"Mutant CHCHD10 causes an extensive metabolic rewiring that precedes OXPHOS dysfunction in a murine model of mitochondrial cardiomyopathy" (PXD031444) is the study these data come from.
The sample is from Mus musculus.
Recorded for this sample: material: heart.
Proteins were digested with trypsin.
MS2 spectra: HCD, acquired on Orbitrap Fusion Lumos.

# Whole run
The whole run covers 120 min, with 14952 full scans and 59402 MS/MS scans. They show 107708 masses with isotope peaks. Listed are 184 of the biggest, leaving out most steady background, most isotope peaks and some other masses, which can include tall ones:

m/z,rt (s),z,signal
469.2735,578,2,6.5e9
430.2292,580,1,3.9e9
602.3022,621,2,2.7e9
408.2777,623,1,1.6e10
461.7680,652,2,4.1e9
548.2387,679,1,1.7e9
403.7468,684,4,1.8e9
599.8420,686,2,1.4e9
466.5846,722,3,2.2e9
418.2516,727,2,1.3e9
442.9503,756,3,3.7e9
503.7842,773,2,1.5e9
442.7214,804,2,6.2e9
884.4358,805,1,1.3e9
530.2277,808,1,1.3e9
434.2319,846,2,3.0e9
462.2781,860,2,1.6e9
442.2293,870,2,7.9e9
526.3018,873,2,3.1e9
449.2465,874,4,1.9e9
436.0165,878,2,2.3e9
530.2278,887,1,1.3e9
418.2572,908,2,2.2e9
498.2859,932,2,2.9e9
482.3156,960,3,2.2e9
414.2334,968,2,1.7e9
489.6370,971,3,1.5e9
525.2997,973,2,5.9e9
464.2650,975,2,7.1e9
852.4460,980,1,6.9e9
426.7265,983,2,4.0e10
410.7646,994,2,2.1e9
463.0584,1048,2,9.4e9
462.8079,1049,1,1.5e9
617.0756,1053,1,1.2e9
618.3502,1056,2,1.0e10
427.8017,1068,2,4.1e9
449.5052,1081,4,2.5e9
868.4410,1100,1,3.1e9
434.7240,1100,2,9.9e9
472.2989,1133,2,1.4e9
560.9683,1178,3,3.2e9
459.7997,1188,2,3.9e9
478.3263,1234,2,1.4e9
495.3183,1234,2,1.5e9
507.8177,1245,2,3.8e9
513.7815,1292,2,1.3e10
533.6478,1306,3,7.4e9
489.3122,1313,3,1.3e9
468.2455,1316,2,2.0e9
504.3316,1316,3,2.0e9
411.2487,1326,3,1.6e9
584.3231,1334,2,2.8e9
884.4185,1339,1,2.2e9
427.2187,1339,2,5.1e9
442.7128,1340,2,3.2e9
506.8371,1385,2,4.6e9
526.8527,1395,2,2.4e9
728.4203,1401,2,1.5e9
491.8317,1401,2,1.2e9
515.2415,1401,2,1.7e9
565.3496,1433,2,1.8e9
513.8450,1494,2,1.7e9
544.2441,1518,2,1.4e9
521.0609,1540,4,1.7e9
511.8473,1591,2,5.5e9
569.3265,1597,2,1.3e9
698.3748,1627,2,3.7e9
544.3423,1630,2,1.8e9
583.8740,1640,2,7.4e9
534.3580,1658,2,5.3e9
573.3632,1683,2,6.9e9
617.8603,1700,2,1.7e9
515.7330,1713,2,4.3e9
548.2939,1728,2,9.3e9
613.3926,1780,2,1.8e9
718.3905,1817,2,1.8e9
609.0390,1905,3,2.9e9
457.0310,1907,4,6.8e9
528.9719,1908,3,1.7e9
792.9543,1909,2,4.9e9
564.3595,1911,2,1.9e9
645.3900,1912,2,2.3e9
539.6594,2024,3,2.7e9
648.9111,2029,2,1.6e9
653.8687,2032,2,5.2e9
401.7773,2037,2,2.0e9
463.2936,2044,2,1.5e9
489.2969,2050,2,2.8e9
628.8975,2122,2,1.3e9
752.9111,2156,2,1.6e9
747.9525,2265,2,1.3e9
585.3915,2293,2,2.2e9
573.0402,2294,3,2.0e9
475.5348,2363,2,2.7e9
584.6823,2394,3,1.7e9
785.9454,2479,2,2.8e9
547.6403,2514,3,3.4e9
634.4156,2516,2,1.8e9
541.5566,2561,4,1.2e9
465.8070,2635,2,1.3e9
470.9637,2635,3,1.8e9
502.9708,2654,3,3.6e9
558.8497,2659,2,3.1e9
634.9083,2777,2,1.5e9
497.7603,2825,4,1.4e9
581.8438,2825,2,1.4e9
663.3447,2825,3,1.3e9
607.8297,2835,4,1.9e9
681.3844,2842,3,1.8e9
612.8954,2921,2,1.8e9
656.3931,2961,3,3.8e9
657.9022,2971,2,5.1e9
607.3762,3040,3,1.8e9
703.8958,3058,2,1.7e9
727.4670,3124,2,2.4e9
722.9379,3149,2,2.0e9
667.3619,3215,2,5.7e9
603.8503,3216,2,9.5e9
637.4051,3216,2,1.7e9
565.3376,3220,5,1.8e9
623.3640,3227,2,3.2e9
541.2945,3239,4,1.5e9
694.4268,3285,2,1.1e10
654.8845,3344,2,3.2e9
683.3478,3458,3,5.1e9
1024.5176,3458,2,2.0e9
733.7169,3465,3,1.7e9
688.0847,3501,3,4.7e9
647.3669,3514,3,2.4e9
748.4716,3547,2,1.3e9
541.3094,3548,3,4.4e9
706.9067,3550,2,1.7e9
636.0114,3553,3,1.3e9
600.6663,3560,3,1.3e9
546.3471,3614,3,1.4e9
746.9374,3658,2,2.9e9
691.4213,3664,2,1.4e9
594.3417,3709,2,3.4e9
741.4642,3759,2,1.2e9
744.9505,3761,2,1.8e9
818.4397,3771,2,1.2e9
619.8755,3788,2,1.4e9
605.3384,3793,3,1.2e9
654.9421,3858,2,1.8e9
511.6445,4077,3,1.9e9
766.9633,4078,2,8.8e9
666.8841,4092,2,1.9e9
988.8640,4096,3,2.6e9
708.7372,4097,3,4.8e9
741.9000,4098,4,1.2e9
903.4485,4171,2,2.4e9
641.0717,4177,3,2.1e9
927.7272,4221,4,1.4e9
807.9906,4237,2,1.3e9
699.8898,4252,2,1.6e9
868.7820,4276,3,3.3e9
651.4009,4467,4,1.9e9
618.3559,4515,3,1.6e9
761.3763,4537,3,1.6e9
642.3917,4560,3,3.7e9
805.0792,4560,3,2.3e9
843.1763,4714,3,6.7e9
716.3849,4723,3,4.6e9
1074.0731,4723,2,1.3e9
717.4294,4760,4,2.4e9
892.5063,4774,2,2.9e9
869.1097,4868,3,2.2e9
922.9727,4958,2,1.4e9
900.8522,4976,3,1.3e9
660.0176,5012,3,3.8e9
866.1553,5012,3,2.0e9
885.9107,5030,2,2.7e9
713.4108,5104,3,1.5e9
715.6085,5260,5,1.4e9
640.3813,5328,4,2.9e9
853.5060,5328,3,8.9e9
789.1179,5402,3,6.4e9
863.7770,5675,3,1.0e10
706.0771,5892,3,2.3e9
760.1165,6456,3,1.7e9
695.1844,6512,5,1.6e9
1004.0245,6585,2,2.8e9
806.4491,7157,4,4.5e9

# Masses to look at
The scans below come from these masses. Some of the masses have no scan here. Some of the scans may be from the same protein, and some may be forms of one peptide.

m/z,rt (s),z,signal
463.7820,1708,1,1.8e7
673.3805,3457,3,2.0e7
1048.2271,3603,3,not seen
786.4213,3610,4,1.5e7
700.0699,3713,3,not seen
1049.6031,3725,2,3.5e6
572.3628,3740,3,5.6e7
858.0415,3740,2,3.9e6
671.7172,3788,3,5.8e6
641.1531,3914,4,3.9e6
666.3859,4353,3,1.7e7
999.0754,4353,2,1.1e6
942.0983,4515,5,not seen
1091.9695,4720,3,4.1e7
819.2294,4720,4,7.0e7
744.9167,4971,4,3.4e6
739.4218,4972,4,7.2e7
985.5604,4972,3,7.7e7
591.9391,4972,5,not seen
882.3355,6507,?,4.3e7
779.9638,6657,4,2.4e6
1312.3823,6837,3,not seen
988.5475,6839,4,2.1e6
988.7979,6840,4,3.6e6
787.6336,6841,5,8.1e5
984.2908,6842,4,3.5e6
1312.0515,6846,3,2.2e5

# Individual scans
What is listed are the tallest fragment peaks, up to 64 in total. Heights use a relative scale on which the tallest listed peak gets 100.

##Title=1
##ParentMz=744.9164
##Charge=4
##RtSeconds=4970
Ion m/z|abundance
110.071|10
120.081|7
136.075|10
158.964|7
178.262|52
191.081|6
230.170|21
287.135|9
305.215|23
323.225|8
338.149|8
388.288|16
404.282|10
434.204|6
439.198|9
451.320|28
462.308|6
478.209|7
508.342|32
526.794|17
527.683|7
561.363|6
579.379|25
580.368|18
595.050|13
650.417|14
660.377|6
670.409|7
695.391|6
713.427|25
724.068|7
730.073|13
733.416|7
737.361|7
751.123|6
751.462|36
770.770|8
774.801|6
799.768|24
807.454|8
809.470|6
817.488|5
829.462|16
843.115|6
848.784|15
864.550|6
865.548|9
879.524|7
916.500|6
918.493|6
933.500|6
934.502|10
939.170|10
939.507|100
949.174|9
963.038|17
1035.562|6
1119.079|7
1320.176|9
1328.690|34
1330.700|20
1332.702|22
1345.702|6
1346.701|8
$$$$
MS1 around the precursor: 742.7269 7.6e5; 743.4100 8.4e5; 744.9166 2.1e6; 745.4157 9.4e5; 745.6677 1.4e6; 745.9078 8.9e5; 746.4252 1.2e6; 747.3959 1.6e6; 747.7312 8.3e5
Plausible peptides: no peptide assigned

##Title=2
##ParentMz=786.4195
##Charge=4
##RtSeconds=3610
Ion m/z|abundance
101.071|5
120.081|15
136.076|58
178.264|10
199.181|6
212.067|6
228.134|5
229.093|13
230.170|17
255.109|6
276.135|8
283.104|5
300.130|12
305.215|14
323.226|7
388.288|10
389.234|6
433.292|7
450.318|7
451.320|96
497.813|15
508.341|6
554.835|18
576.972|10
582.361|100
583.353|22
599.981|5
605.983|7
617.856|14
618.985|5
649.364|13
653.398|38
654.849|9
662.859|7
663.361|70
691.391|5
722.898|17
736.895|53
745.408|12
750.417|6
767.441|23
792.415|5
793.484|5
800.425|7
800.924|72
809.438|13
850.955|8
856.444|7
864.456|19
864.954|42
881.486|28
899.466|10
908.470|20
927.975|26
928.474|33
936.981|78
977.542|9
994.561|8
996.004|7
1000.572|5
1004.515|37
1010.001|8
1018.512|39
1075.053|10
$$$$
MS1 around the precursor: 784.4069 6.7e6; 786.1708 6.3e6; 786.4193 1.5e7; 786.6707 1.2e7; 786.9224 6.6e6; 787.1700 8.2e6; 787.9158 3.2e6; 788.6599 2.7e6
Plausible peptides: {"[+304.2071]-QK[+304.2071]ENGC[+57.0215]FQQSGYLLNNAMK[+304.2071]": 0.99}
Labelled peaks: 451.320: y1 | 582.361: y2 | 653.398: y3 | 767.441: y4 | 881.486: y5 | 994.561: y6 | 433.292: b2 2+ | 497.813: b3 2+ | 554.835: b4 2+ | 663.361: b6 2+ | 736.895: b7 2+ | 800.924: b8 2+ | 864.954: b9 2+ | 908.470: b10 2+ | 936.981: b11 2+ | 1018.512: b12 2+ | 1075.053: b13 2+ | 750.417: y4-NH3 | 864.456: y5-NH3 | 977.542: y6-NH3 | 654.849: b6-NH3 2+ | 792.415: b8-NH3 2+ | 856.444: b9-NH3 2+ | 899.466: b10-H2O 2+ | 927.975: b11-H2O 2+ | 928.474: b11-NH3 2+ | 1010.001: b12-NH3 2+ | 228.134: internal LN | 229.093: internal NN | 276.135: internal FQ | 300.130: internal NNA | 101.071: imm(Q) | 120.081: imm(F) | 136.076: imm(Y) | 305.215: intact tag

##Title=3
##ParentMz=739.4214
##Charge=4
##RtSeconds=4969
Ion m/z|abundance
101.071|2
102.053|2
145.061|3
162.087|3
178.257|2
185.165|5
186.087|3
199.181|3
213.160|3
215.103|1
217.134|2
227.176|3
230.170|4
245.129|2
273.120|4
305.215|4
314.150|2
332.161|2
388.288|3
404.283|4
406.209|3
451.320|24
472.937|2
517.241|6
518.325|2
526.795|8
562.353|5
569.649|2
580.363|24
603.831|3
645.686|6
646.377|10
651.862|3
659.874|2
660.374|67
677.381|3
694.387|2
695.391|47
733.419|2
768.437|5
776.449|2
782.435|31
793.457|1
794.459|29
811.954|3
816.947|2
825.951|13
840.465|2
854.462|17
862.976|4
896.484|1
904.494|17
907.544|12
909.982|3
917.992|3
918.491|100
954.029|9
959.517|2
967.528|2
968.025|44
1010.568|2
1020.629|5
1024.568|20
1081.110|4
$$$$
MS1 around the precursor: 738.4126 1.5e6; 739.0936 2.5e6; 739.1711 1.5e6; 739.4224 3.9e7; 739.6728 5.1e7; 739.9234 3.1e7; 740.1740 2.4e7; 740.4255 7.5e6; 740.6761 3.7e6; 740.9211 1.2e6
Plausible peptides: {"[+304.2071]-VNTNYRPGLPFSGQVLLVDEK[+304.2071]": 0.99}
Labelled peaks: 451.320: y1 | 580.363: y2 | 695.391: y3 | 794.459: y4 | 907.544: y5 | 1020.629: y6 | 404.283: b1 | 518.325: b2 | 733.419: b4 | 896.484: b5 | 526.795: b6 2+ | 603.831: b8 2+ | 660.374: b9 2+ | 782.435: b11 2+ | 825.951: b12 2+ | 854.462: b13 2+ | 918.491: b14 2+ | 968.025: b15 2+ | 1024.568: b16 2+ | 1081.110: b17 2+ | 562.353: y2-H2O | 677.381: y3-H2O | 776.449: y4-H2O | 651.862: b9-NH3 2+ | 816.947: b12-H2O 2+ | 909.982: b14-NH3 2+ | 959.517: b15-NH3 2+ | 145.061: internal SG | 185.165: internal VL-CO | 186.087: internal GQ | 199.181: internal LL-CO | 213.160: internal VL | 215.103: internal VD | 217.134: internal PF-CO | 227.176: internal LL | 245.129: internal PF | 273.120: internal SGQ | 314.150: internal PFS-H2O | 332.161: internal PFS | 517.241: internal PFSGQ | 101.071: imm(Q) | 305.215: intact tag

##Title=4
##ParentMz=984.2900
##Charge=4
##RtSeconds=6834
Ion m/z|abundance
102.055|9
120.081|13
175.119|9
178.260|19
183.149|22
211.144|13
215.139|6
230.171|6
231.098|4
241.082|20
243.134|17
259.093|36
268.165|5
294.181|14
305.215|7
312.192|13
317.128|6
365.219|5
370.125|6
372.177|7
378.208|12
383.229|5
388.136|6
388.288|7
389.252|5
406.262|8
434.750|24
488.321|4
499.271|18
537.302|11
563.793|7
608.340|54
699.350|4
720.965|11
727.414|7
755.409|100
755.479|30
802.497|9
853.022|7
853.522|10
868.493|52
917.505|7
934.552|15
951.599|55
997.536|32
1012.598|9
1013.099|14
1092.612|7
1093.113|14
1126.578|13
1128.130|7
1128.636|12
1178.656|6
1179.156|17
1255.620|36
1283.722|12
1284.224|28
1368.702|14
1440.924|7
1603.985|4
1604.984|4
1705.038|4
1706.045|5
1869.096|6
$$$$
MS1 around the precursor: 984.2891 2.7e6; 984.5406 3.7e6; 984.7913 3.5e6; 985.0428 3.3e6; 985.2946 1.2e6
Plausible peptides: {"[+304.2071]-TMAFLEEELPITAC[+57.0215]GVYTYGK[+304.2071]PVPGLVTLR": 0.99}
Labelled peaks: 175.119: y1 | 389.252: y3 | 488.321: y4 | 755.479: y7 | 951.599: y9 | 1440.924: y11 | 720.965: y11 2+ | 1603.985: y12 | 802.497: y12 2+ | 1705.038: y13 | 853.022: y13 2+ | 934.552: y14 2+ | 1012.598: y16 2+ | 1092.612: y17 2+ | 1128.130: y18 2+ | 1178.656: y19 2+ | 1283.722: y21 2+ | 406.262: b1 | 537.302: b2 | 608.340: b3 | 755.409: b4 | 868.493: b5 | 997.536: b6 | 1126.578: b7 | 1255.620: b8 | 1368.702: b9 | 727.414: a4 | 183.149: internal LP-CO | 211.144: internal LP | 215.139: internal IT | 231.098: internal EE-CO | 241.082: internal EE-H2O | 243.134: internal LE | 259.093: internal EE | 268.165: internal PGL | 294.181: internal PVP | 312.192: internal PIT | 317.128: internal C[+57.0215]GV | 370.125: internal EEE-H2O | 372.177: internal LEE | 383.229: internal PITA | 388.136: internal EEE | 102.055: imm(E) | 120.081: imm(F) | 305.215: intact tag | 853.522: y13 2+ 13C | 1013.099: y16 2+ 13C | 1093.113: y17 2+ 13C | 1128.636: y18 2+ 13C | 1179.156: y19 2+ 13C | 1284.224: y21 2+ 13C | 1604.984: y12 13C | 1706.045: y13 13C

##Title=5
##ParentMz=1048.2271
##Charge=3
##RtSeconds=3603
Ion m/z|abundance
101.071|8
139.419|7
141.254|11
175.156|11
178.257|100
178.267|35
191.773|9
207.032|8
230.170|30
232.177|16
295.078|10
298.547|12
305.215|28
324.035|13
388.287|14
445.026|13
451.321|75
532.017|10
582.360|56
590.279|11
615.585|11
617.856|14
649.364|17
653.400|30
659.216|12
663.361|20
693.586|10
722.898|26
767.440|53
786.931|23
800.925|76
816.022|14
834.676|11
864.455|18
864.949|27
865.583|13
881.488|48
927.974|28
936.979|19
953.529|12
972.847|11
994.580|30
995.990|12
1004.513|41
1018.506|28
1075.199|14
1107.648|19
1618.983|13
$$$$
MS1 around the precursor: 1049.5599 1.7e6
The same neutral mass as scan 2, at another charge and at about the same time. Recurring here: that scan's b11 2+, b12 2+, y1, y2, y3, y4, y5 and y6.
Plausible peptides: {"[+304.2071]-QK[+304.2071]ENGC[+57.0215]FQQSGYLLNNAMK[+304.2071]": 0.99}
Labelled peaks: 451.321: y1 | 582.360: y2 | 653.400: y3 | 767.440: y4 | 881.488: y5 | 994.580: y6 | 1107.648: y7 | 865.583: b2 | 663.361: b6 2+ | 800.925: b8 2+ | 864.949: b9 2+ | 936.979: b11 2+ | 1018.506: b12 2+ | 864.455: y5-NH3 | 927.974: b11-H2O 2+ | 101.071: imm(Q) | 305.215: intact tag

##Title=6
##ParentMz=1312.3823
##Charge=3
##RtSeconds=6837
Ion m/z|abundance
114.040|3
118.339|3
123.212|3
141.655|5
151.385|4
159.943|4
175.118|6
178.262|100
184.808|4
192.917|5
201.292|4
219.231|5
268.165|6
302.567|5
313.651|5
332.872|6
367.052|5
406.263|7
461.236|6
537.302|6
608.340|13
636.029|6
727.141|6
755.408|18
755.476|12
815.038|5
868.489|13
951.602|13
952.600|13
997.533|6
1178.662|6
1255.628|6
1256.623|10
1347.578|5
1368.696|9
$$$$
Plausible peptides: {"[+304.2071]-TMAFLEEELPITAC[+57.0215]GVYTYGK[+304.2071]PVPGLVTLR at M+1": 0.90}
Labelled peaks: 175.118: y1 | 755.476: y7 | 951.602: y9 | 1178.662: y19 2+ | 406.263: b1 | 537.302: b2 | 608.340: b3 | 755.408: b4 | 868.489: b5 | 997.533: b6 | 1255.628: b8 | 1368.696: b9 | 268.165: internal PGL | 461.236: internal AFLE | 952.600: y9 13C | 1256.623: b8 13C

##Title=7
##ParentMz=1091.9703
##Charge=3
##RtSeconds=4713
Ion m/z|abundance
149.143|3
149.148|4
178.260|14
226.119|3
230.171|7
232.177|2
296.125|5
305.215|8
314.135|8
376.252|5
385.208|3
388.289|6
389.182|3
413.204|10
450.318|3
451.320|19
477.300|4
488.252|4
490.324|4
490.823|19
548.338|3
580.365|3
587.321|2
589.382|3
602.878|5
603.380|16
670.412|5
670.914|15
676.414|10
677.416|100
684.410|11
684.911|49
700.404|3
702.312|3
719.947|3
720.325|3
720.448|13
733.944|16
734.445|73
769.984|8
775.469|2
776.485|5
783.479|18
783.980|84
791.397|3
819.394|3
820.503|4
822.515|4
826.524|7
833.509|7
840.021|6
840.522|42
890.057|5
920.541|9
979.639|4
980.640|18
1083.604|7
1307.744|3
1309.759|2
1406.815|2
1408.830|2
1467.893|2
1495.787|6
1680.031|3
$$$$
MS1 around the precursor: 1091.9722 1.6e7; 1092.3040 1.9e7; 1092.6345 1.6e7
Plausible peptides: {"[+304.2071]-ATAK[+304.2071]PQYVVLVPSEVYSGVPEK[+304.2071]": 0.99}
Labelled peaks: 451.320: y1 | 580.365: y2 | 677.416: y3 | 776.485: y4 | 833.509: y5 | 920.541: y6 | 1083.604: y7 | 1495.787: y11 | 376.252: b1 | 477.300: b2 | 548.338: b3 | 980.640: b4 | 490.823: b4 2+ | 603.380: b6 2+ | 684.911: b7 2+ | 1467.893: b8 | 734.445: b8 2+ | 783.980: b9 2+ | 1680.031: b10 | 840.522: b10 2+ | 890.057: b11 2+ | 775.469: b9-NH3 2+ | 226.119: internal PQ | 296.125: internal PSE-H2O | 314.135: internal PSE | 389.182: internal PQY | 413.204: internal VPSE | 488.252: internal PQYV | 587.321: internal PQYVV | 700.404: internal PQYVVL | 305.215: intact tag

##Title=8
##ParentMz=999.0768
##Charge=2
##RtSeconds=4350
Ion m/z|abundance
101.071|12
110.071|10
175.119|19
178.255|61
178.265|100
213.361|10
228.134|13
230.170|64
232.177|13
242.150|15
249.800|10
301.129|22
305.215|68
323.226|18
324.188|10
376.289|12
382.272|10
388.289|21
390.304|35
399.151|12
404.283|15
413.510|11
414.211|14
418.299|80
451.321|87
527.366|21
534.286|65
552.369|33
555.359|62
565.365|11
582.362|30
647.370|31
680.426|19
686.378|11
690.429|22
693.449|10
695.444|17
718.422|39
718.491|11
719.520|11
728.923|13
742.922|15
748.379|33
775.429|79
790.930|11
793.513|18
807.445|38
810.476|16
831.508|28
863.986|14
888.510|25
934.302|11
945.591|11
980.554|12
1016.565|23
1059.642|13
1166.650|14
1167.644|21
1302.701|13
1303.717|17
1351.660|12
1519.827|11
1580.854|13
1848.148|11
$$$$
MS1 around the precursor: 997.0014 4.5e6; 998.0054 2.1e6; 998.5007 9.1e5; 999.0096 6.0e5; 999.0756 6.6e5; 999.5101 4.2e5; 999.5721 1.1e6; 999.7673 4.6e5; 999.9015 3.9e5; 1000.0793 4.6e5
Plausible peptides: {"[+304.2071]-IHYLLNEDIMK[+304.2071]": 0.99}
Labelled peaks: 451.321: y1 | 582.362: y2 | 695.444: y3 | 810.476: y4 | 1166.650: y7 | 418.299: b1 | 555.359: b2 | 718.422: b3 | 831.508: b4 | 1302.701: b8 | 390.304: a1 | 527.366: a2 | 690.429: a3 | 414.211: internal HYL | 110.071: imm(H) | 305.215: intact tag

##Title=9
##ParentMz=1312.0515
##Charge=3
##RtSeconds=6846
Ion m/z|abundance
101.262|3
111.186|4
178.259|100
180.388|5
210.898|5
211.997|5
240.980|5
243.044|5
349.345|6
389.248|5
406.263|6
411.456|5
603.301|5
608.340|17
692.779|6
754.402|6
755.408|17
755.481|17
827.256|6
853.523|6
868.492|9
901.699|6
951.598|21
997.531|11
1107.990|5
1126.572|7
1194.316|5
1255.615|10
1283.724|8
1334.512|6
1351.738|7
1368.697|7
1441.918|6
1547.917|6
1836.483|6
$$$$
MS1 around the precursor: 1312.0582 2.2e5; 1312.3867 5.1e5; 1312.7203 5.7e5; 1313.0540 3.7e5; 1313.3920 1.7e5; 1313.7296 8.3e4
The same neutral mass as scan 4, at another charge and at about the same time. Recurring here: that scan's b6, b7, b8, b9, y3, y7, y9 and y21 2+.
Plausible peptides: {"[+304.2071]-TMAFLEEELPITAC[+57.0215]GVYTYGK[+304.2071]PVPGLVTLR": 0.90}
Labelled peaks: 389.248: y3 | 755.481: y7 | 951.598: y9 | 1283.724: y21 2+ | 406.263: b1 | 608.340: b3 | 755.408: b4 | 868.492: b5 | 997.531: b6 | 1126.572: b7 | 1255.615: b8 | 1368.697: b9

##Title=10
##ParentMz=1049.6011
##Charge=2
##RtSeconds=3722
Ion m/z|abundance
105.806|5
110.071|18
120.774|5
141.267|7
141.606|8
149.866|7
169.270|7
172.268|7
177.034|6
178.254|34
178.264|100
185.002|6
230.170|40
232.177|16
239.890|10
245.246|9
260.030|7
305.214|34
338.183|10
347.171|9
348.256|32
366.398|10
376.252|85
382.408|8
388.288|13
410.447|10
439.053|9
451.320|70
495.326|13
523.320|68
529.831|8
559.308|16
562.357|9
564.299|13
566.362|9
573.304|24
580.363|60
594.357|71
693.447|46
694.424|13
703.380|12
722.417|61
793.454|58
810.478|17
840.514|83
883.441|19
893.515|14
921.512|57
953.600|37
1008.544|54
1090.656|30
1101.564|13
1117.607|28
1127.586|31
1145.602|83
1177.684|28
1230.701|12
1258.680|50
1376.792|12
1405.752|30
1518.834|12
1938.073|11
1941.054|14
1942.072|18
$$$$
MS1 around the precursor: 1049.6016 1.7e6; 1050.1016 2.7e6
Plausible peptides: {"[+304.2071]-AFAQAQSHIFIEK[+304.2071]": 0.99}
Labelled peaks: 451.320: y1 | 580.363: y2 | 693.447: y3 | 840.514: y4 | 953.600: y5 | 1090.656: y6 | 1177.684: y7 | 1376.792: y9 | 376.252: b1 | 523.320: b2 | 594.357: b3 | 722.417: b4 | 793.454: b5 | 921.512: b6 | 1008.544: b7 | 1145.602: b8 | 573.304: b8 2+ | 1258.680: b9 | 1405.752: b10 | 703.380: b10 2+ | 1518.834: b11 | 562.357: y2-H2O | 1127.586: b8-H2O | 564.299: b8-H2O 2+ | 348.256: a1 | 495.326: a2 | 566.362: a3 | 694.424: a4 | 893.515: a6 | 1117.607: a8 | 338.183: internal SHI | 347.171: internal FAQ | 110.071: imm(H) | 305.214: intact tag

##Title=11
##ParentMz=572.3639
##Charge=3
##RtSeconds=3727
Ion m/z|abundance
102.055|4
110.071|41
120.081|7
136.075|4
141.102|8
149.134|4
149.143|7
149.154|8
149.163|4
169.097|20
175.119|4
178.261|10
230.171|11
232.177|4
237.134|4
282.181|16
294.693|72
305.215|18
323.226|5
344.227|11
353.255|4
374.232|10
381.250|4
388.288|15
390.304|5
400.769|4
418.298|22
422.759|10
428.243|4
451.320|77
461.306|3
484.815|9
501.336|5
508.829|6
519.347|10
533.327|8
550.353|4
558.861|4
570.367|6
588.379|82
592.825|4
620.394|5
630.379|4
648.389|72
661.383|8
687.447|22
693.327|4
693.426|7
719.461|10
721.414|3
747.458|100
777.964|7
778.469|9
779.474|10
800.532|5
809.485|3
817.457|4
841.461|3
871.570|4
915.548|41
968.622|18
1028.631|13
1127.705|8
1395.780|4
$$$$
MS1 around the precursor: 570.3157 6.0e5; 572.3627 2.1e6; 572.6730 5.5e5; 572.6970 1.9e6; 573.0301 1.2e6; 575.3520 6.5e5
Plausible peptides: {"[+304.2071]-LTEVPALVHK[+304.2071]": 0.99}
Labelled peaks: 451.320: y1 | 588.379: y2 | 294.693: y2 2+ | 687.447: y3 | 344.227: y3 2+ | 800.532: y4 | 400.769: y4 2+ | 871.570: y5 | 968.622: y6 | 484.815: y6 2+ | 418.298: b1 | 519.347: b2 | 648.389: b3 | 747.458: b4 | 915.548: b6 | 1028.631: b7 | 1127.705: b8 | 570.367: y2-H2O | 501.336: b2-H2O | 630.379: b3-H2O | 390.304: a1 | 620.394: a3 | 719.461: a4 | 141.102: internal PA-CO | 169.097: internal PA | 237.134: internal VH | 282.181: internal PAL | 381.250: internal VPAL | 102.055: imm(E) | 110.071: imm(H) | 305.215: intact tag

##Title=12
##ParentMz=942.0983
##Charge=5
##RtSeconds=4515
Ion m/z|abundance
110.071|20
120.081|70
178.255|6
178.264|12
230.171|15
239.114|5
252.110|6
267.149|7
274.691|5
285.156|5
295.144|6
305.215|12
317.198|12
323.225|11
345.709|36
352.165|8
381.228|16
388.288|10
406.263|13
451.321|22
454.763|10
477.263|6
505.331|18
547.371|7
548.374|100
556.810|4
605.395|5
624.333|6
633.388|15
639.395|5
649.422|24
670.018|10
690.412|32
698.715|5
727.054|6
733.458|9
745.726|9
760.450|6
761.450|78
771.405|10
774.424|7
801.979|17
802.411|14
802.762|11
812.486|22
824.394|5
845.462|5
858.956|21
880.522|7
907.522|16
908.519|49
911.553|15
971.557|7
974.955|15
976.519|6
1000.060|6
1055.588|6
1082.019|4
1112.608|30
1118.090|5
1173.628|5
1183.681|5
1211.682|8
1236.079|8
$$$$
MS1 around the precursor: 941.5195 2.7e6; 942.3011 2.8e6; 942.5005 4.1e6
Plausible peptides: {"[+304.2071]-TVQGAFFGVPVYK[+304.2071]DHENC[+57.0215]ISGEDITHNGIVYTPK[+304.2071] at M+1": 0.65, "[+304.2071]-TVQGAFFGVPVYK[+304.2071]DHENC[+57.0215]ISGEDITHN[+0.9840]GIVYTPK[+304.2071]": 0.20, "something else": 0.15}
Labelled peaks under the best match: 451.321: y1 | 548.374: y2 | 274.691: y2 2+ | 649.422: y3 | 812.486: y4 | 911.553: y5 | 406.263: b1 | 505.331: b2 | 633.388: b3 | 690.412: b4 | 761.450: b5 | 908.519: b6 | 1055.588: b7 | 1112.608: b8 | 1211.682: b9 | 605.395: a3 | 733.458: a5 | 880.522: a6 | 1183.681: a9 | 239.114: internal TH | 252.110: internal HN | 267.149: internal FF-CO | 285.156: internal VQG | 295.144: internal FF | 352.165: internal FFG | 907.522: internal PVYK[+304.2071]D | 110.071: imm(H) | 120.081: imm(F) | 305.215: intact tag

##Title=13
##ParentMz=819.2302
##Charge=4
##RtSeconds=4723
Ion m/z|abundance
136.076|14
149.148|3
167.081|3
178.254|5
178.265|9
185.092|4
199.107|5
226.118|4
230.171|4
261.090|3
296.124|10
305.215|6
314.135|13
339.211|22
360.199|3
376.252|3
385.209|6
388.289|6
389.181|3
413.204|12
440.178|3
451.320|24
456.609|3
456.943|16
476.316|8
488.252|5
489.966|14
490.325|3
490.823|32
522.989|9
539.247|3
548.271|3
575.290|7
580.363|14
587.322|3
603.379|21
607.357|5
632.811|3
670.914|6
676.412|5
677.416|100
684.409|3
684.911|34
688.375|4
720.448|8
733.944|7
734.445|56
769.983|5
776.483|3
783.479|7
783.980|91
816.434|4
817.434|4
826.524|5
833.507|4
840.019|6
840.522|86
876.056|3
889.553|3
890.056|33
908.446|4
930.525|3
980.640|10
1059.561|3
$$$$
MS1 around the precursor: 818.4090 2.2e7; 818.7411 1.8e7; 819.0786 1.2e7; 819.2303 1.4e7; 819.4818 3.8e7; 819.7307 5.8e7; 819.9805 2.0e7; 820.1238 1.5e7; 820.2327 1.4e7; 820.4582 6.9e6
Same neutral mass as scan 7, at another charge and at about the same time. Recurring here: that scan's b9 2+, b10 2+, b11 2+, y1, y2, y3, y4 and y5.
Plausible peptides: {"[+304.2071]-ATAK[+304.2071]PQYVVLVPSEVYSGVPEK[+304.2071]": 0.99}
Labelled peaks: 451.320: y1 | 580.363: y2 | 677.416: y3 | 339.211: y3 2+ | 776.483: y4 | 833.507: y5 | 376.252: b1 | 980.640: b4 | 490.823: b4 2+ | 603.379: b6 2+ | 684.911: b7 2+ | 734.445: b8 2+ | 783.980: b9 2+ | 840.522: b10 2+ | 890.056: b11 2+ | 167.081: internal PS-H2O | 185.092: internal PS | 226.118: internal PQ | 296.124: internal PSE-H2O | 314.135: internal PSE | 389.181: internal PQY | 413.204: internal VPSE | 488.252: internal PQYV | 587.322: internal PQYVV | 136.076: imm(Y) | 305.215: intact tag

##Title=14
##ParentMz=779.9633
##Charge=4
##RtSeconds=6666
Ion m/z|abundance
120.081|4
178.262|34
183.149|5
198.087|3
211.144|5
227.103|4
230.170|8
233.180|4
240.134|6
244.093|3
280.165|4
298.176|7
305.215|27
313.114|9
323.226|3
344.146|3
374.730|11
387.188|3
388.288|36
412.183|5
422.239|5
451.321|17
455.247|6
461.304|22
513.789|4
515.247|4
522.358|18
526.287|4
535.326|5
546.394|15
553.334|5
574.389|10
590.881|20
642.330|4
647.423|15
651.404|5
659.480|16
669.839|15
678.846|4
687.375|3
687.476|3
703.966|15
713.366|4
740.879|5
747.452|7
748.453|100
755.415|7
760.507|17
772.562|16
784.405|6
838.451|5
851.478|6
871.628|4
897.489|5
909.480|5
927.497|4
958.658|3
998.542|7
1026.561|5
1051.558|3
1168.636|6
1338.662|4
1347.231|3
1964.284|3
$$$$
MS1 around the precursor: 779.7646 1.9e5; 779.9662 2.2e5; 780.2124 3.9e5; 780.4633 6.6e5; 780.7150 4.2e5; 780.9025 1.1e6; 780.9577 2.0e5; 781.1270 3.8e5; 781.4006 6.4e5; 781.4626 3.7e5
Plausible peptides: {"AAPLSLC[+57.0215]ALTAVDQSVLLLK[+304.2071]PEAK[+304.2071]": 0.99}
Labelled peaks: 451.321: y1 | 522.358: y2 | 651.404: y3 | 748.453: y4 | 374.730: y4 2+ | 590.881: y5 2+ | 647.423: y6 2+ | 703.966: y7 2+ | 760.507: y8 2+ | 240.134: b3 | 553.334: b6 | 713.366: b7 | 784.405: b8 | 897.489: b9 | 998.542: b10 | 1168.636: b12 | 422.239: b5-H2O | 535.326: b6-H2O | 1051.558: b11-H2O | 183.149: internal PL-CO | 211.144: internal PL | 227.103: internal PE | 244.093: internal DQ | 280.165: internal PLS-H2O | 298.176: internal PLS | 387.188: internal TAVD | 546.394: internal LK[+304.2071] | 642.330: internal PLSLC[+57.0215]A | 659.480: internal LLK[+304.2071] | 772.562: internal LLLK[+304.2071] | 305.215: intact tag

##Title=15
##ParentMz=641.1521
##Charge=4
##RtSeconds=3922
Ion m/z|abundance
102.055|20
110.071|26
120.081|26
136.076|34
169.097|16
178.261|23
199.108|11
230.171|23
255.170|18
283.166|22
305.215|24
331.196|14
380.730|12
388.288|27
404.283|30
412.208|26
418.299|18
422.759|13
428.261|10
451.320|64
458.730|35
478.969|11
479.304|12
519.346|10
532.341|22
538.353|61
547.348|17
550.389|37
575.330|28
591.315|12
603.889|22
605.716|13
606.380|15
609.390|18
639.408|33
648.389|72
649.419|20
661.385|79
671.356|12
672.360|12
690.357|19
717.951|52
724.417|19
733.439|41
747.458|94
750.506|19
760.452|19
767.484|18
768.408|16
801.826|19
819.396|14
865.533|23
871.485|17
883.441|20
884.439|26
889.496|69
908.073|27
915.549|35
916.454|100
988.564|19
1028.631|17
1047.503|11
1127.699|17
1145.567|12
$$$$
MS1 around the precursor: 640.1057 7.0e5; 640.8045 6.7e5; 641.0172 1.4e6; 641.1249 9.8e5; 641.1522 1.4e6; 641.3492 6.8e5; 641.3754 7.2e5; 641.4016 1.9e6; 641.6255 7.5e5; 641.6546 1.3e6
Against scan 11, the neutral mass is about 846.51 Da heavier. Recurring here: that scan's b1, b2, b3, b4, b6, b7, b8 and y1. Shifted by that mass, divided by the ion's charge: scan 11's y2 2+ to 717.951 (y7 2+ here), y3 2+ to 767.484 (y8 2+ here), y6 2+ to 908.073 (y11 2+ here).
Plausible peptides: {"[+304.2071]-LTEVPALVHK[+304.2071]DTVVK[+304.2071]": 0.99}
Labelled peaks: 451.320: y1 | 550.389: y2 | 750.506: y4 | 865.533: y5 | 649.419: y6 2+ | 717.951: y7 2+ | 478.969: y7 3+ | 767.484: y8 2+ | 908.073: y11 2+ | 605.716: y11 3+ | 479.304: y12 4+ | 418.299: b1 | 519.346: b2 | 648.389: b3 | 747.458: b4 | 915.549: b6 | 1028.631: b7 | 1127.699: b8 | 102.055: imm(E) | 110.071: imm(H) | 305.215: intact tag

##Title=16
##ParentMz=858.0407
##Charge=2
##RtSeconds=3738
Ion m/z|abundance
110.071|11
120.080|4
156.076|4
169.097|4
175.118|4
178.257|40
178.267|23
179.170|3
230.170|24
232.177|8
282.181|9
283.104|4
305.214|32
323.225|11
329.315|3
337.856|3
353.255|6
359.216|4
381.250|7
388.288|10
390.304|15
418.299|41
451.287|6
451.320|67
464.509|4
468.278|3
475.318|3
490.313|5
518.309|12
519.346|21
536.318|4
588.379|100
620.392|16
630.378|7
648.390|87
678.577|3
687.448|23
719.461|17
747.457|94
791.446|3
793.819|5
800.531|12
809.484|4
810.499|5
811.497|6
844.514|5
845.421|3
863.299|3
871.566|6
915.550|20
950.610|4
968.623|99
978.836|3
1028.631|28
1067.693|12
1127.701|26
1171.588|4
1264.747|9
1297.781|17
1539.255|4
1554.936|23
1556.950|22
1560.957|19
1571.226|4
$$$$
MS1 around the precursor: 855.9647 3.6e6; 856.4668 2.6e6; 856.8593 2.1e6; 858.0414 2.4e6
Same neutral mass as scan 11, at another charge and at about the same time. Recurring here: that scan's b7, b8, y1, y2, y3, y4, y5 and y6.
Plausible peptides: {"[+304.2071]-LTEVPALVHK[+304.2071]": 0.99}
Labelled peaks: 451.320: y1 | 588.379: y2 | 687.448: y3 | 800.531: y4 | 871.566: y5 | 968.623: y6 | 1067.693: y7 | 1297.781: y9 | 418.299: b1 | 519.346: b2 | 648.390: b3 | 747.457: b4 | 844.514: b5 | 915.550: b6 | 1028.631: b7 | 1127.701: b8 | 630.378: b3-H2O | 390.304: a1 | 620.392: a3 | 719.461: a4 | 169.097: internal PA | 282.181: internal PAL | 381.250: internal VPAL | 518.309: internal PALVH | 110.071: imm(H) | 305.214: intact tag

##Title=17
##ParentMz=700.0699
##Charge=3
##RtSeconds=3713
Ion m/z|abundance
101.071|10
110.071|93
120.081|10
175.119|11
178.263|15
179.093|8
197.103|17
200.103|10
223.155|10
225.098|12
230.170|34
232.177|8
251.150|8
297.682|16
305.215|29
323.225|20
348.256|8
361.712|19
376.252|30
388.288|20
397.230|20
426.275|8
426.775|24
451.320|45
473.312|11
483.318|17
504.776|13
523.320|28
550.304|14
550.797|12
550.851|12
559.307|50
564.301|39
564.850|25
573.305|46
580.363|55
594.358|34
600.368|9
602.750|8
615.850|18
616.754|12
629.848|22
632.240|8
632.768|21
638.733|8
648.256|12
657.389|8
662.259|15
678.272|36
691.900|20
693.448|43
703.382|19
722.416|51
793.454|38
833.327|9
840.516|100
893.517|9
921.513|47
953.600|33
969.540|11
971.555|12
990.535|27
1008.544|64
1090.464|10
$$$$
The same neutral mass as scan 10, at another charge and at about the same time. The peaks in common include that scan's b7, b8 2+, b10 2+, y1, y2, y3, y4 and y5.
Plausible peptides: {"[+304.2071]-AFAQAQSHIFIEK[+304.2071]": 0.99}
Labelled peaks: 451.320: y1 | 580.363: y2 | 693.448: y3 | 840.516: y4 | 953.600: y5 | 376.252: b1 | 523.320: b2 | 594.358: b3 | 722.416: b4 | 793.454: b5 | 921.513: b6 | 1008.544: b7 | 573.305: b8 2+ | 629.848: b9 2+ | 703.382: b10 2+ | 990.535: b7-H2O | 564.301: b8-H2O 2+ | 348.256: a1 | 893.517: a6 | 197.103: internal SH-CO | 200.103: internal AQ | 223.155: internal HI-CO | 225.098: internal SH | 251.150: internal HI | 101.071: imm(Q) | 110.071: imm(H) | 120.081: imm(F) | 305.215: intact tag

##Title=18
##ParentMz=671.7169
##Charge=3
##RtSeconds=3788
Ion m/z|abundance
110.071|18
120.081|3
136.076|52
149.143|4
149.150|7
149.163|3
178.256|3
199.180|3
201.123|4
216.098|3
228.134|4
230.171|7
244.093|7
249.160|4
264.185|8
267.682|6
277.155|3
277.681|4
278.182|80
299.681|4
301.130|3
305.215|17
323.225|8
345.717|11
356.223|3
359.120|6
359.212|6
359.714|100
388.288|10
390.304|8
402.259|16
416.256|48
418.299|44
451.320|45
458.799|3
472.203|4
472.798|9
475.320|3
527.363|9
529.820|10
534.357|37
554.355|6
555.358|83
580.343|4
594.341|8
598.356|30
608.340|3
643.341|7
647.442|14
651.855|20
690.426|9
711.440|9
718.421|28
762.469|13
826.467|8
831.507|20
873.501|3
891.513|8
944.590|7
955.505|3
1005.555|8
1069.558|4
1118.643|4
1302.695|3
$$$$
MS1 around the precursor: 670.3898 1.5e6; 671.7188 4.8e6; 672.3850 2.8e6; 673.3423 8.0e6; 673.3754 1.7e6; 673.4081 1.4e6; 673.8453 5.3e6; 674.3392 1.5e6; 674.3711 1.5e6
Compared with scan 8, the neutral mass is about 15.99 Da heavier. Recurring here: scan 8's b1, b2, b3, b4, b8 and y1. Moved by the same mass: scan 8's y2 to 598.356, y3 to 711.440, y4 to 826.467.
Plausible peptides: {"[+304.2071]-IHYLLNEDIM[+15.9949]K[+304.2071]": 0.99}
Labelled peaks: 451.320: y1 | 598.356: y2 | 299.681: y2 2+ | 711.440: y3 | 356.223: y3 2+ | 826.467: y4 | 955.505: y5 | 1069.558: y6 | 418.299: b1 | 555.358: b2 | 278.182: b2 2+ | 718.421: b3 | 359.714: b3 2+ | 831.507: b4 | 416.256: b4 2+ | 944.590: b5 | 472.798: b5 2+ | 529.820: b6 2+ | 594.341: b7 2+ | 1302.695: b8 | 651.855: b8 2+ | 534.357: y2-CH4SO | 580.343: y2-H2O | 267.682: y2-CH4SO 2+ | 647.442: y3-CH4SO | 762.469: y4-CH4SO | 891.513: y5-CH4SO | 1005.555: y6-CH4SO | 1118.643: y7-CH4SO | 643.341: b8-NH3 2+ | 390.304: a1 | 527.363: a2 | 690.426: a3 | 216.098: internal NE-CO | 228.134: internal LN | 244.093: internal NE | 249.160: internal YL-CO | 277.155: internal YL | 301.130: internal HY | 359.120: internal NED | 472.203: internal LNED | 110.071: imm(H) | 136.076: imm(Y) | 305.215: intact tag

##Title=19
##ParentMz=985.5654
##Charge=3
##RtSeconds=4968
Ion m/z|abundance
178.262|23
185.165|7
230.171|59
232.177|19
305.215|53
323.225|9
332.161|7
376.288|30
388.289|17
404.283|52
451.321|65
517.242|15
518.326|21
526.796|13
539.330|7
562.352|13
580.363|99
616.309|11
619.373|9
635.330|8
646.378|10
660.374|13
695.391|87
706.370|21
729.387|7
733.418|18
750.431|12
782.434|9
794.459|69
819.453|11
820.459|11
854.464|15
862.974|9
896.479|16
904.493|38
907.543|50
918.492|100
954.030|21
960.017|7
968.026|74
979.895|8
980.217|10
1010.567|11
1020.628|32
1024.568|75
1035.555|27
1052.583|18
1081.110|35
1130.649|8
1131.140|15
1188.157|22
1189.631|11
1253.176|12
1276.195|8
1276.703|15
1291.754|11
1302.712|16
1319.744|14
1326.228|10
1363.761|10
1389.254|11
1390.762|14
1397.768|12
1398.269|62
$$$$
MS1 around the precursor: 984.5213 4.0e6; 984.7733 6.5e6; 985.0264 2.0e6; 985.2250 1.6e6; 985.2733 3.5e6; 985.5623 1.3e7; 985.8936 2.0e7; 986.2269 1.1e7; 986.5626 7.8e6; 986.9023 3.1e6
The same neutral mass as scan 3, at another charge and at about the same time. Recurring here: scan 3's b16 2+, b17 2+, y1, y2, y3, y4, y5 and y6.
Plausible peptides: {"[+304.2071]-VNTNYRPGLPFSGQVLLVDEK[+304.2071]": 0.90}
Labelled peaks: 451.321: y1 | 580.363: y2 | 695.391: y3 | 794.459: y4 | 907.543: y5 | 1020.628: y6 | 1276.195: y20 2+ | 404.283: b1 | 518.326: b2 | 619.373: b3 | 733.418: b4 | 896.479: b5 | 1052.583: b6 | 526.796: b6 2+ | 1319.744: b9 | 660.374: b9 2+ | 782.434: b11 2+ | 854.464: b13 2+ | 918.492: b14 2+ | 968.026: b15 2+ | 1024.568: b16 2+ | 1081.110: b17 2+ | 1130.649: b18 2+ | 1188.157: b19 2+ | 562.352: y2-H2O | 1035.555: b6-NH3 | 1189.631: b8-NH3 | 1302.712: b9-NH3 | 376.288: a1 | 1291.754: a9 | 332.161: internal PFS | 517.242: internal PFSGQ | 616.309: internal PFSGQV | 305.215: intact tag | 1276.703: y20 2+ 13C

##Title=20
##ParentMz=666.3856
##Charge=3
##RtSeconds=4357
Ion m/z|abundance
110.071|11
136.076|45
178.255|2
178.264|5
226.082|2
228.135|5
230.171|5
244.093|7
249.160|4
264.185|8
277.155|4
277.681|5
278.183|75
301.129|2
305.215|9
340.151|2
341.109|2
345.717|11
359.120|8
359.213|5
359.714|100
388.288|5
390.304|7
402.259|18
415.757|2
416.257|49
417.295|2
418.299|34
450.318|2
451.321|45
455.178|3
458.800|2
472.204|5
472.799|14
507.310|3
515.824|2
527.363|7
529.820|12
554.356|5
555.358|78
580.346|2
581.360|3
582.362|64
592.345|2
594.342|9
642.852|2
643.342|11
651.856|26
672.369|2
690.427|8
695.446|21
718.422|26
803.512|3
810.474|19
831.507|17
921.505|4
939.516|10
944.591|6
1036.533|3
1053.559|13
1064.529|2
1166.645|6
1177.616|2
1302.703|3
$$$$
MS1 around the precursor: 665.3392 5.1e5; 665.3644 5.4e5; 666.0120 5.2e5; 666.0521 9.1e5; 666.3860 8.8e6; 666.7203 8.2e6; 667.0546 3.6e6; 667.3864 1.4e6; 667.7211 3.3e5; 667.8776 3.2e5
Same neutral mass as scan 8, in a different charge state and at about the same time. The peaks in common include that scan's b3, b4, b8, y1, y2, y3, y4 and y7.
Plausible peptides: {"[+304.2071]-IHYLLNEDIMK[+304.2071]": 0.99}
Labelled peaks: 451.321: y1 | 582.362: y2 | 695.446: y3 | 810.474: y4 | 939.516: y5 | 1053.559: y6 | 1166.645: y7 | 418.299: b1 | 555.358: b2 | 278.183: b2 2+ | 718.422: b3 | 359.714: b3 2+ | 831.507: b4 | 416.257: b4 2+ | 944.591: b5 | 472.799: b5 2+ | 529.820: b6 2+ | 594.342: b7 2+ | 1302.703: b8 | 651.856: b8 2+ | 921.505: y5-H2O | 1036.533: y6-NH3 | 642.852: b8-H2O 2+ | 643.342: b8-NH3 2+ | 390.304: a1 | 527.363: a2 | 690.427: a3 | 803.512: a4 | 226.082: internal NE-H2O | 228.135: internal LN | 244.093: internal NE | 249.160: internal YL-CO | 277.155: internal YL | 301.129: internal HY | 341.109: internal NED-H2O | 359.120: internal NED | 472.204: internal LNED | 110.071: imm(H) | 136.076: imm(Y) | 305.215: intact tag

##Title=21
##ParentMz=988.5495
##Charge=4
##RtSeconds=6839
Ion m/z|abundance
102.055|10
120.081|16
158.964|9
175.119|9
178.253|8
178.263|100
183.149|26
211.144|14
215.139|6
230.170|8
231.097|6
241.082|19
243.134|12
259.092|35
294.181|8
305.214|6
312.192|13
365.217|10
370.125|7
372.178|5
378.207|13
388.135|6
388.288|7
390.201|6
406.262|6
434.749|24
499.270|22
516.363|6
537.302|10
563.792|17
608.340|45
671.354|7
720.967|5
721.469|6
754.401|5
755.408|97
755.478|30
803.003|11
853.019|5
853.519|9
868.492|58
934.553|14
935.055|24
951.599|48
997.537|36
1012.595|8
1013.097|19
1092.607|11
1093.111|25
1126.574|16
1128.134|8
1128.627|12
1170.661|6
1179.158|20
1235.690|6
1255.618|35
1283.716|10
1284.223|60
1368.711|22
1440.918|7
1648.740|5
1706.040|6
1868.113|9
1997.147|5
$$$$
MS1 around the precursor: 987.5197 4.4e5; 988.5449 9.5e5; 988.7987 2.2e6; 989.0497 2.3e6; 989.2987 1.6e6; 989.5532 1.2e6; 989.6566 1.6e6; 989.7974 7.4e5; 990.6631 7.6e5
Plausible peptides: {"[+304.2071]-TMAFLEEELP[+15.9949]ITAC[+57.0215]GVYTYGK[+304.2071]PVPGLVTLR at M+1": 0.90}
Labelled peaks: 175.119: y1 | 755.478: y7 | 951.599: y9 | 1440.918: y11 | 720.967: y11 2+ | 853.019: y13 2+ | 1868.113: y14 | 934.553: y14 2+ | 1012.595: y16 2+ | 1092.607: y17 2+ | 1128.134: y18 2+ | 406.262: b1 | 537.302: b2 | 608.340: b3 | 755.408: b4 | 868.492: b5 | 997.537: b6 | 1126.574: b7 | 1255.618: b8 | 1368.711: b9 | 215.139: internal IT | 231.097: internal EE-CO | 241.082: internal EE-H2O | 243.134: internal LE | 259.092: internal EE | 294.181: internal PVP | 370.125: internal EEE-H2O | 372.178: internal LEE | 388.135: internal EEE | 390.201: internal FLE | 102.055: imm(E) | 120.081: imm(F) | 305.214: intact tag | 721.469: y11 2+ 13C | 853.519: y13 2+ 13C | 935.055: y14 2+ 13C | 1013.097: y16 2+ 13C | 1093.111: y17 2+ 13C | 1128.627: y18 2+ 13C

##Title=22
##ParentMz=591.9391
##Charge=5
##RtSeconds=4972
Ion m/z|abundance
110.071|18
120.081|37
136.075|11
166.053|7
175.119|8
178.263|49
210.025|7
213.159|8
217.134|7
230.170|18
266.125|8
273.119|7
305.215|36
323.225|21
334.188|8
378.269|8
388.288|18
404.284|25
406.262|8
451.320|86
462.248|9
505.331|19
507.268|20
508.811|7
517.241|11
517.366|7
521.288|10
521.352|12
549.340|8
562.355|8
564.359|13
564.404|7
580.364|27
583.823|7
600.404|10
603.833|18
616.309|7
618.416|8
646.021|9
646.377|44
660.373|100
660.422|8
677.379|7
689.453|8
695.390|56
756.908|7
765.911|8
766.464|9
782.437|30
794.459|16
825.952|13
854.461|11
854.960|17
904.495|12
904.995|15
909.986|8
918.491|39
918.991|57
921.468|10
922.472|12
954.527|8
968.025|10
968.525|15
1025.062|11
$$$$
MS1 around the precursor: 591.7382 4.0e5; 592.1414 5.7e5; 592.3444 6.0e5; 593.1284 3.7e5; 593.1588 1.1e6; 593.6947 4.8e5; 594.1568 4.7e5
Plausible peptides: {"[+304.2071]-VNTNYRPGLPFSGQVLLVDEK[+304.2071] at M+1": 0.98}
Labelled peaks: 451.320: y1 | 580.364: y2 | 695.390: y3 | 794.459: y4 | 404.284: b1 | 603.833: b8 2+ | 660.373: b9 2+ | 782.437: b11 2+ | 825.952: b12 2+ | 854.461: b13 2+ | 918.491: b14 2+ | 968.025: b15 2+ | 562.355: y2-H2O | 677.379: y3-H2O | 909.986: b14-NH3 2+ | 213.159: internal VL | 273.119: internal SGQ | 517.241: internal PFSGQ | 616.309: internal PFSGQV | 120.081: imm(F) | 136.075: imm(Y) | 305.215: intact tag | 854.960: b13 2+ 13C | 918.991: b14 2+ 13C | 968.525: b15 2+ 13C

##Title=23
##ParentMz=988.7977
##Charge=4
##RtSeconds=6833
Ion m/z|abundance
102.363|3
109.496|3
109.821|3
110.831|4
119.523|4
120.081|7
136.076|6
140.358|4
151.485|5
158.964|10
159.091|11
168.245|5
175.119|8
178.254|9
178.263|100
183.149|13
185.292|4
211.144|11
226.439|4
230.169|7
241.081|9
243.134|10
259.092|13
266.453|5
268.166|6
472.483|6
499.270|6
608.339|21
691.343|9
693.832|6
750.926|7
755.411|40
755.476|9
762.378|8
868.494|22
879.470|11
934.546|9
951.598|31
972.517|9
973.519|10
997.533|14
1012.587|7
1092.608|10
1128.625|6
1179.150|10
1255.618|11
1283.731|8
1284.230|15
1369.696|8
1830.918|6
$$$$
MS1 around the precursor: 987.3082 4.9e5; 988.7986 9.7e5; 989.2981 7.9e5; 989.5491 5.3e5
Plausible peptides: {"[+304.2071]-TMAFLEEELP[+15.9949]ITAC[+57.0215]GVYTYGK[+304.2071]PVPGLVTLR at M+2": 0.75, "something else": 0.25}
Labelled peaks: 175.119: y1 | 755.476: y7 | 951.598: y9 | 934.546: y14 2+ | 1012.587: y16 2+ | 1092.608: y17 2+ | 608.339: b3 | 755.411: b4 | 868.494: b5 | 997.533: b6 | 1255.618: b8 | 268.166: internal PGL | 120.081: imm(F) | 136.076: imm(Y)

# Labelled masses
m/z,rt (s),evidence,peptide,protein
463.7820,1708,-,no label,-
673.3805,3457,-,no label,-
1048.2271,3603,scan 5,[+304.2071]-QK[+304.2071]ENGC[+57.0215]FQQSGYLLNNAMK[+304.2071],Pzp
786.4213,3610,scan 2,[+304.2071]-QK[+304.2071]ENGC[+57.0215]FQQSGYLLNNAMK[+304.2071],Pzp
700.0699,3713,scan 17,[+304.2071]-AFAQAQSHIFIEK[+304.2071],Pzp
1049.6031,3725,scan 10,[+304.2071]-AFAQAQSHIFIEK[+304.2071],Pzp
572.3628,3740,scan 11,[+304.2071]-LTEVPALVHK[+304.2071],Pzp
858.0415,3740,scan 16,[+304.2071]-LTEVPALVHK[+304.2071],Pzp
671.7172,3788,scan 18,[+304.2071]-IHYLLNEDIM[+15.9949]K[+304.2071],Pzp
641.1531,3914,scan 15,[+304.2071]-LTEVPALVHK[+304.2071]DTVVK[+304.2071],Pzp
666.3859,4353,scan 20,[+304.2071]-IHYLLNEDIMK[+304.2071],Pzp
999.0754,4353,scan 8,[+304.2071]-IHYLLNEDIMK[+304.2071],Pzp
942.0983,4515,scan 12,[+304.2071]-TVQGAFFGVPVYK[+304.2071]DHENC[+57.0215]ISGEDITHNGIVYTPK[+304.2071] at M+1 (uncertain),Pzp
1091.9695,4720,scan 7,[+304.2071]-ATAK[+304.2071]PQYVVLVPSEVYSGVPEK[+304.2071],Pzp
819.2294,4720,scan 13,[+304.2071]-ATAK[+304.2071]PQYVVLVPSEVYSGVPEK[+304.2071],Pzp
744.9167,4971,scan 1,no label,-
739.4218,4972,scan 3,[+304.2071]-VNTNYRPGLPFSGQVLLVDEK[+304.2071],Pzp
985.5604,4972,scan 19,[+304.2071]-VNTNYRPGLPFSGQVLLVDEK[+304.2071],Pzp
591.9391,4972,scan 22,[+304.2071]-VNTNYRPGLPFSGQVLLVDEK[+304.2071] at M+1,Pzp
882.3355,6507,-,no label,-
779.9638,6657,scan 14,AAPLSLC[+57.0215]ALTAVDQSVLLLK[+304.2071]PEAK[+304.2071],Pzp
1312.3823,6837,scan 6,[+304.2071]-TMAFLEEELPITAC[+57.0215]GVYTYGK[+304.2071]PVPGLVTLR at M+1,Pzp
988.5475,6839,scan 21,[+304.2071]-TMAFLEEELP[+15.9949]ITAC[+57.0215]GVYTYGK[+304.2071]PVPGLVTLR at M+1,Pzp
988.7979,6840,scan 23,[+304.2071]-TMAFLEEELP[+15.9949]ITAC[+57.0215]GVYTYGK[+304.2071]PVPGLVTLR at M+2 (uncertain),"Pzp, if the peptide is right"
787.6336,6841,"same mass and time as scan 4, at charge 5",[+304.2071]-TMAFLEEELPITAC[+57.0215]GVYTYGK[+304.2071]PVPGLVTLR,Pzp
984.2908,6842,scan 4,[+304.2071]-TMAFLEEELPITAC[+57.0215]GVYTYGK[+304.2071]PVPGLVTLR,Pzp
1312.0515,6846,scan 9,[+304.2071]-TMAFLEEELPITAC[+57.0215]GVYTYGK[+304.2071]PVPGLVTLR,Pzp

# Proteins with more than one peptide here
- Scans 2, 3, 4, 5, 6, 7, 8, 9, 10, 11, 12, 13, 14, 15, 16, 17, 18, 19, 20, 21 and 22: 10 peptides of Pregnancy zone protein (Pzp, Q61838). These scans cover residues 25-46, 236-265, 354-374, 477-487, 588-611, 625-658, 899-913, 1061-1073 and 1087-1105 of its 1495 residues. Scan 23 may belong here too.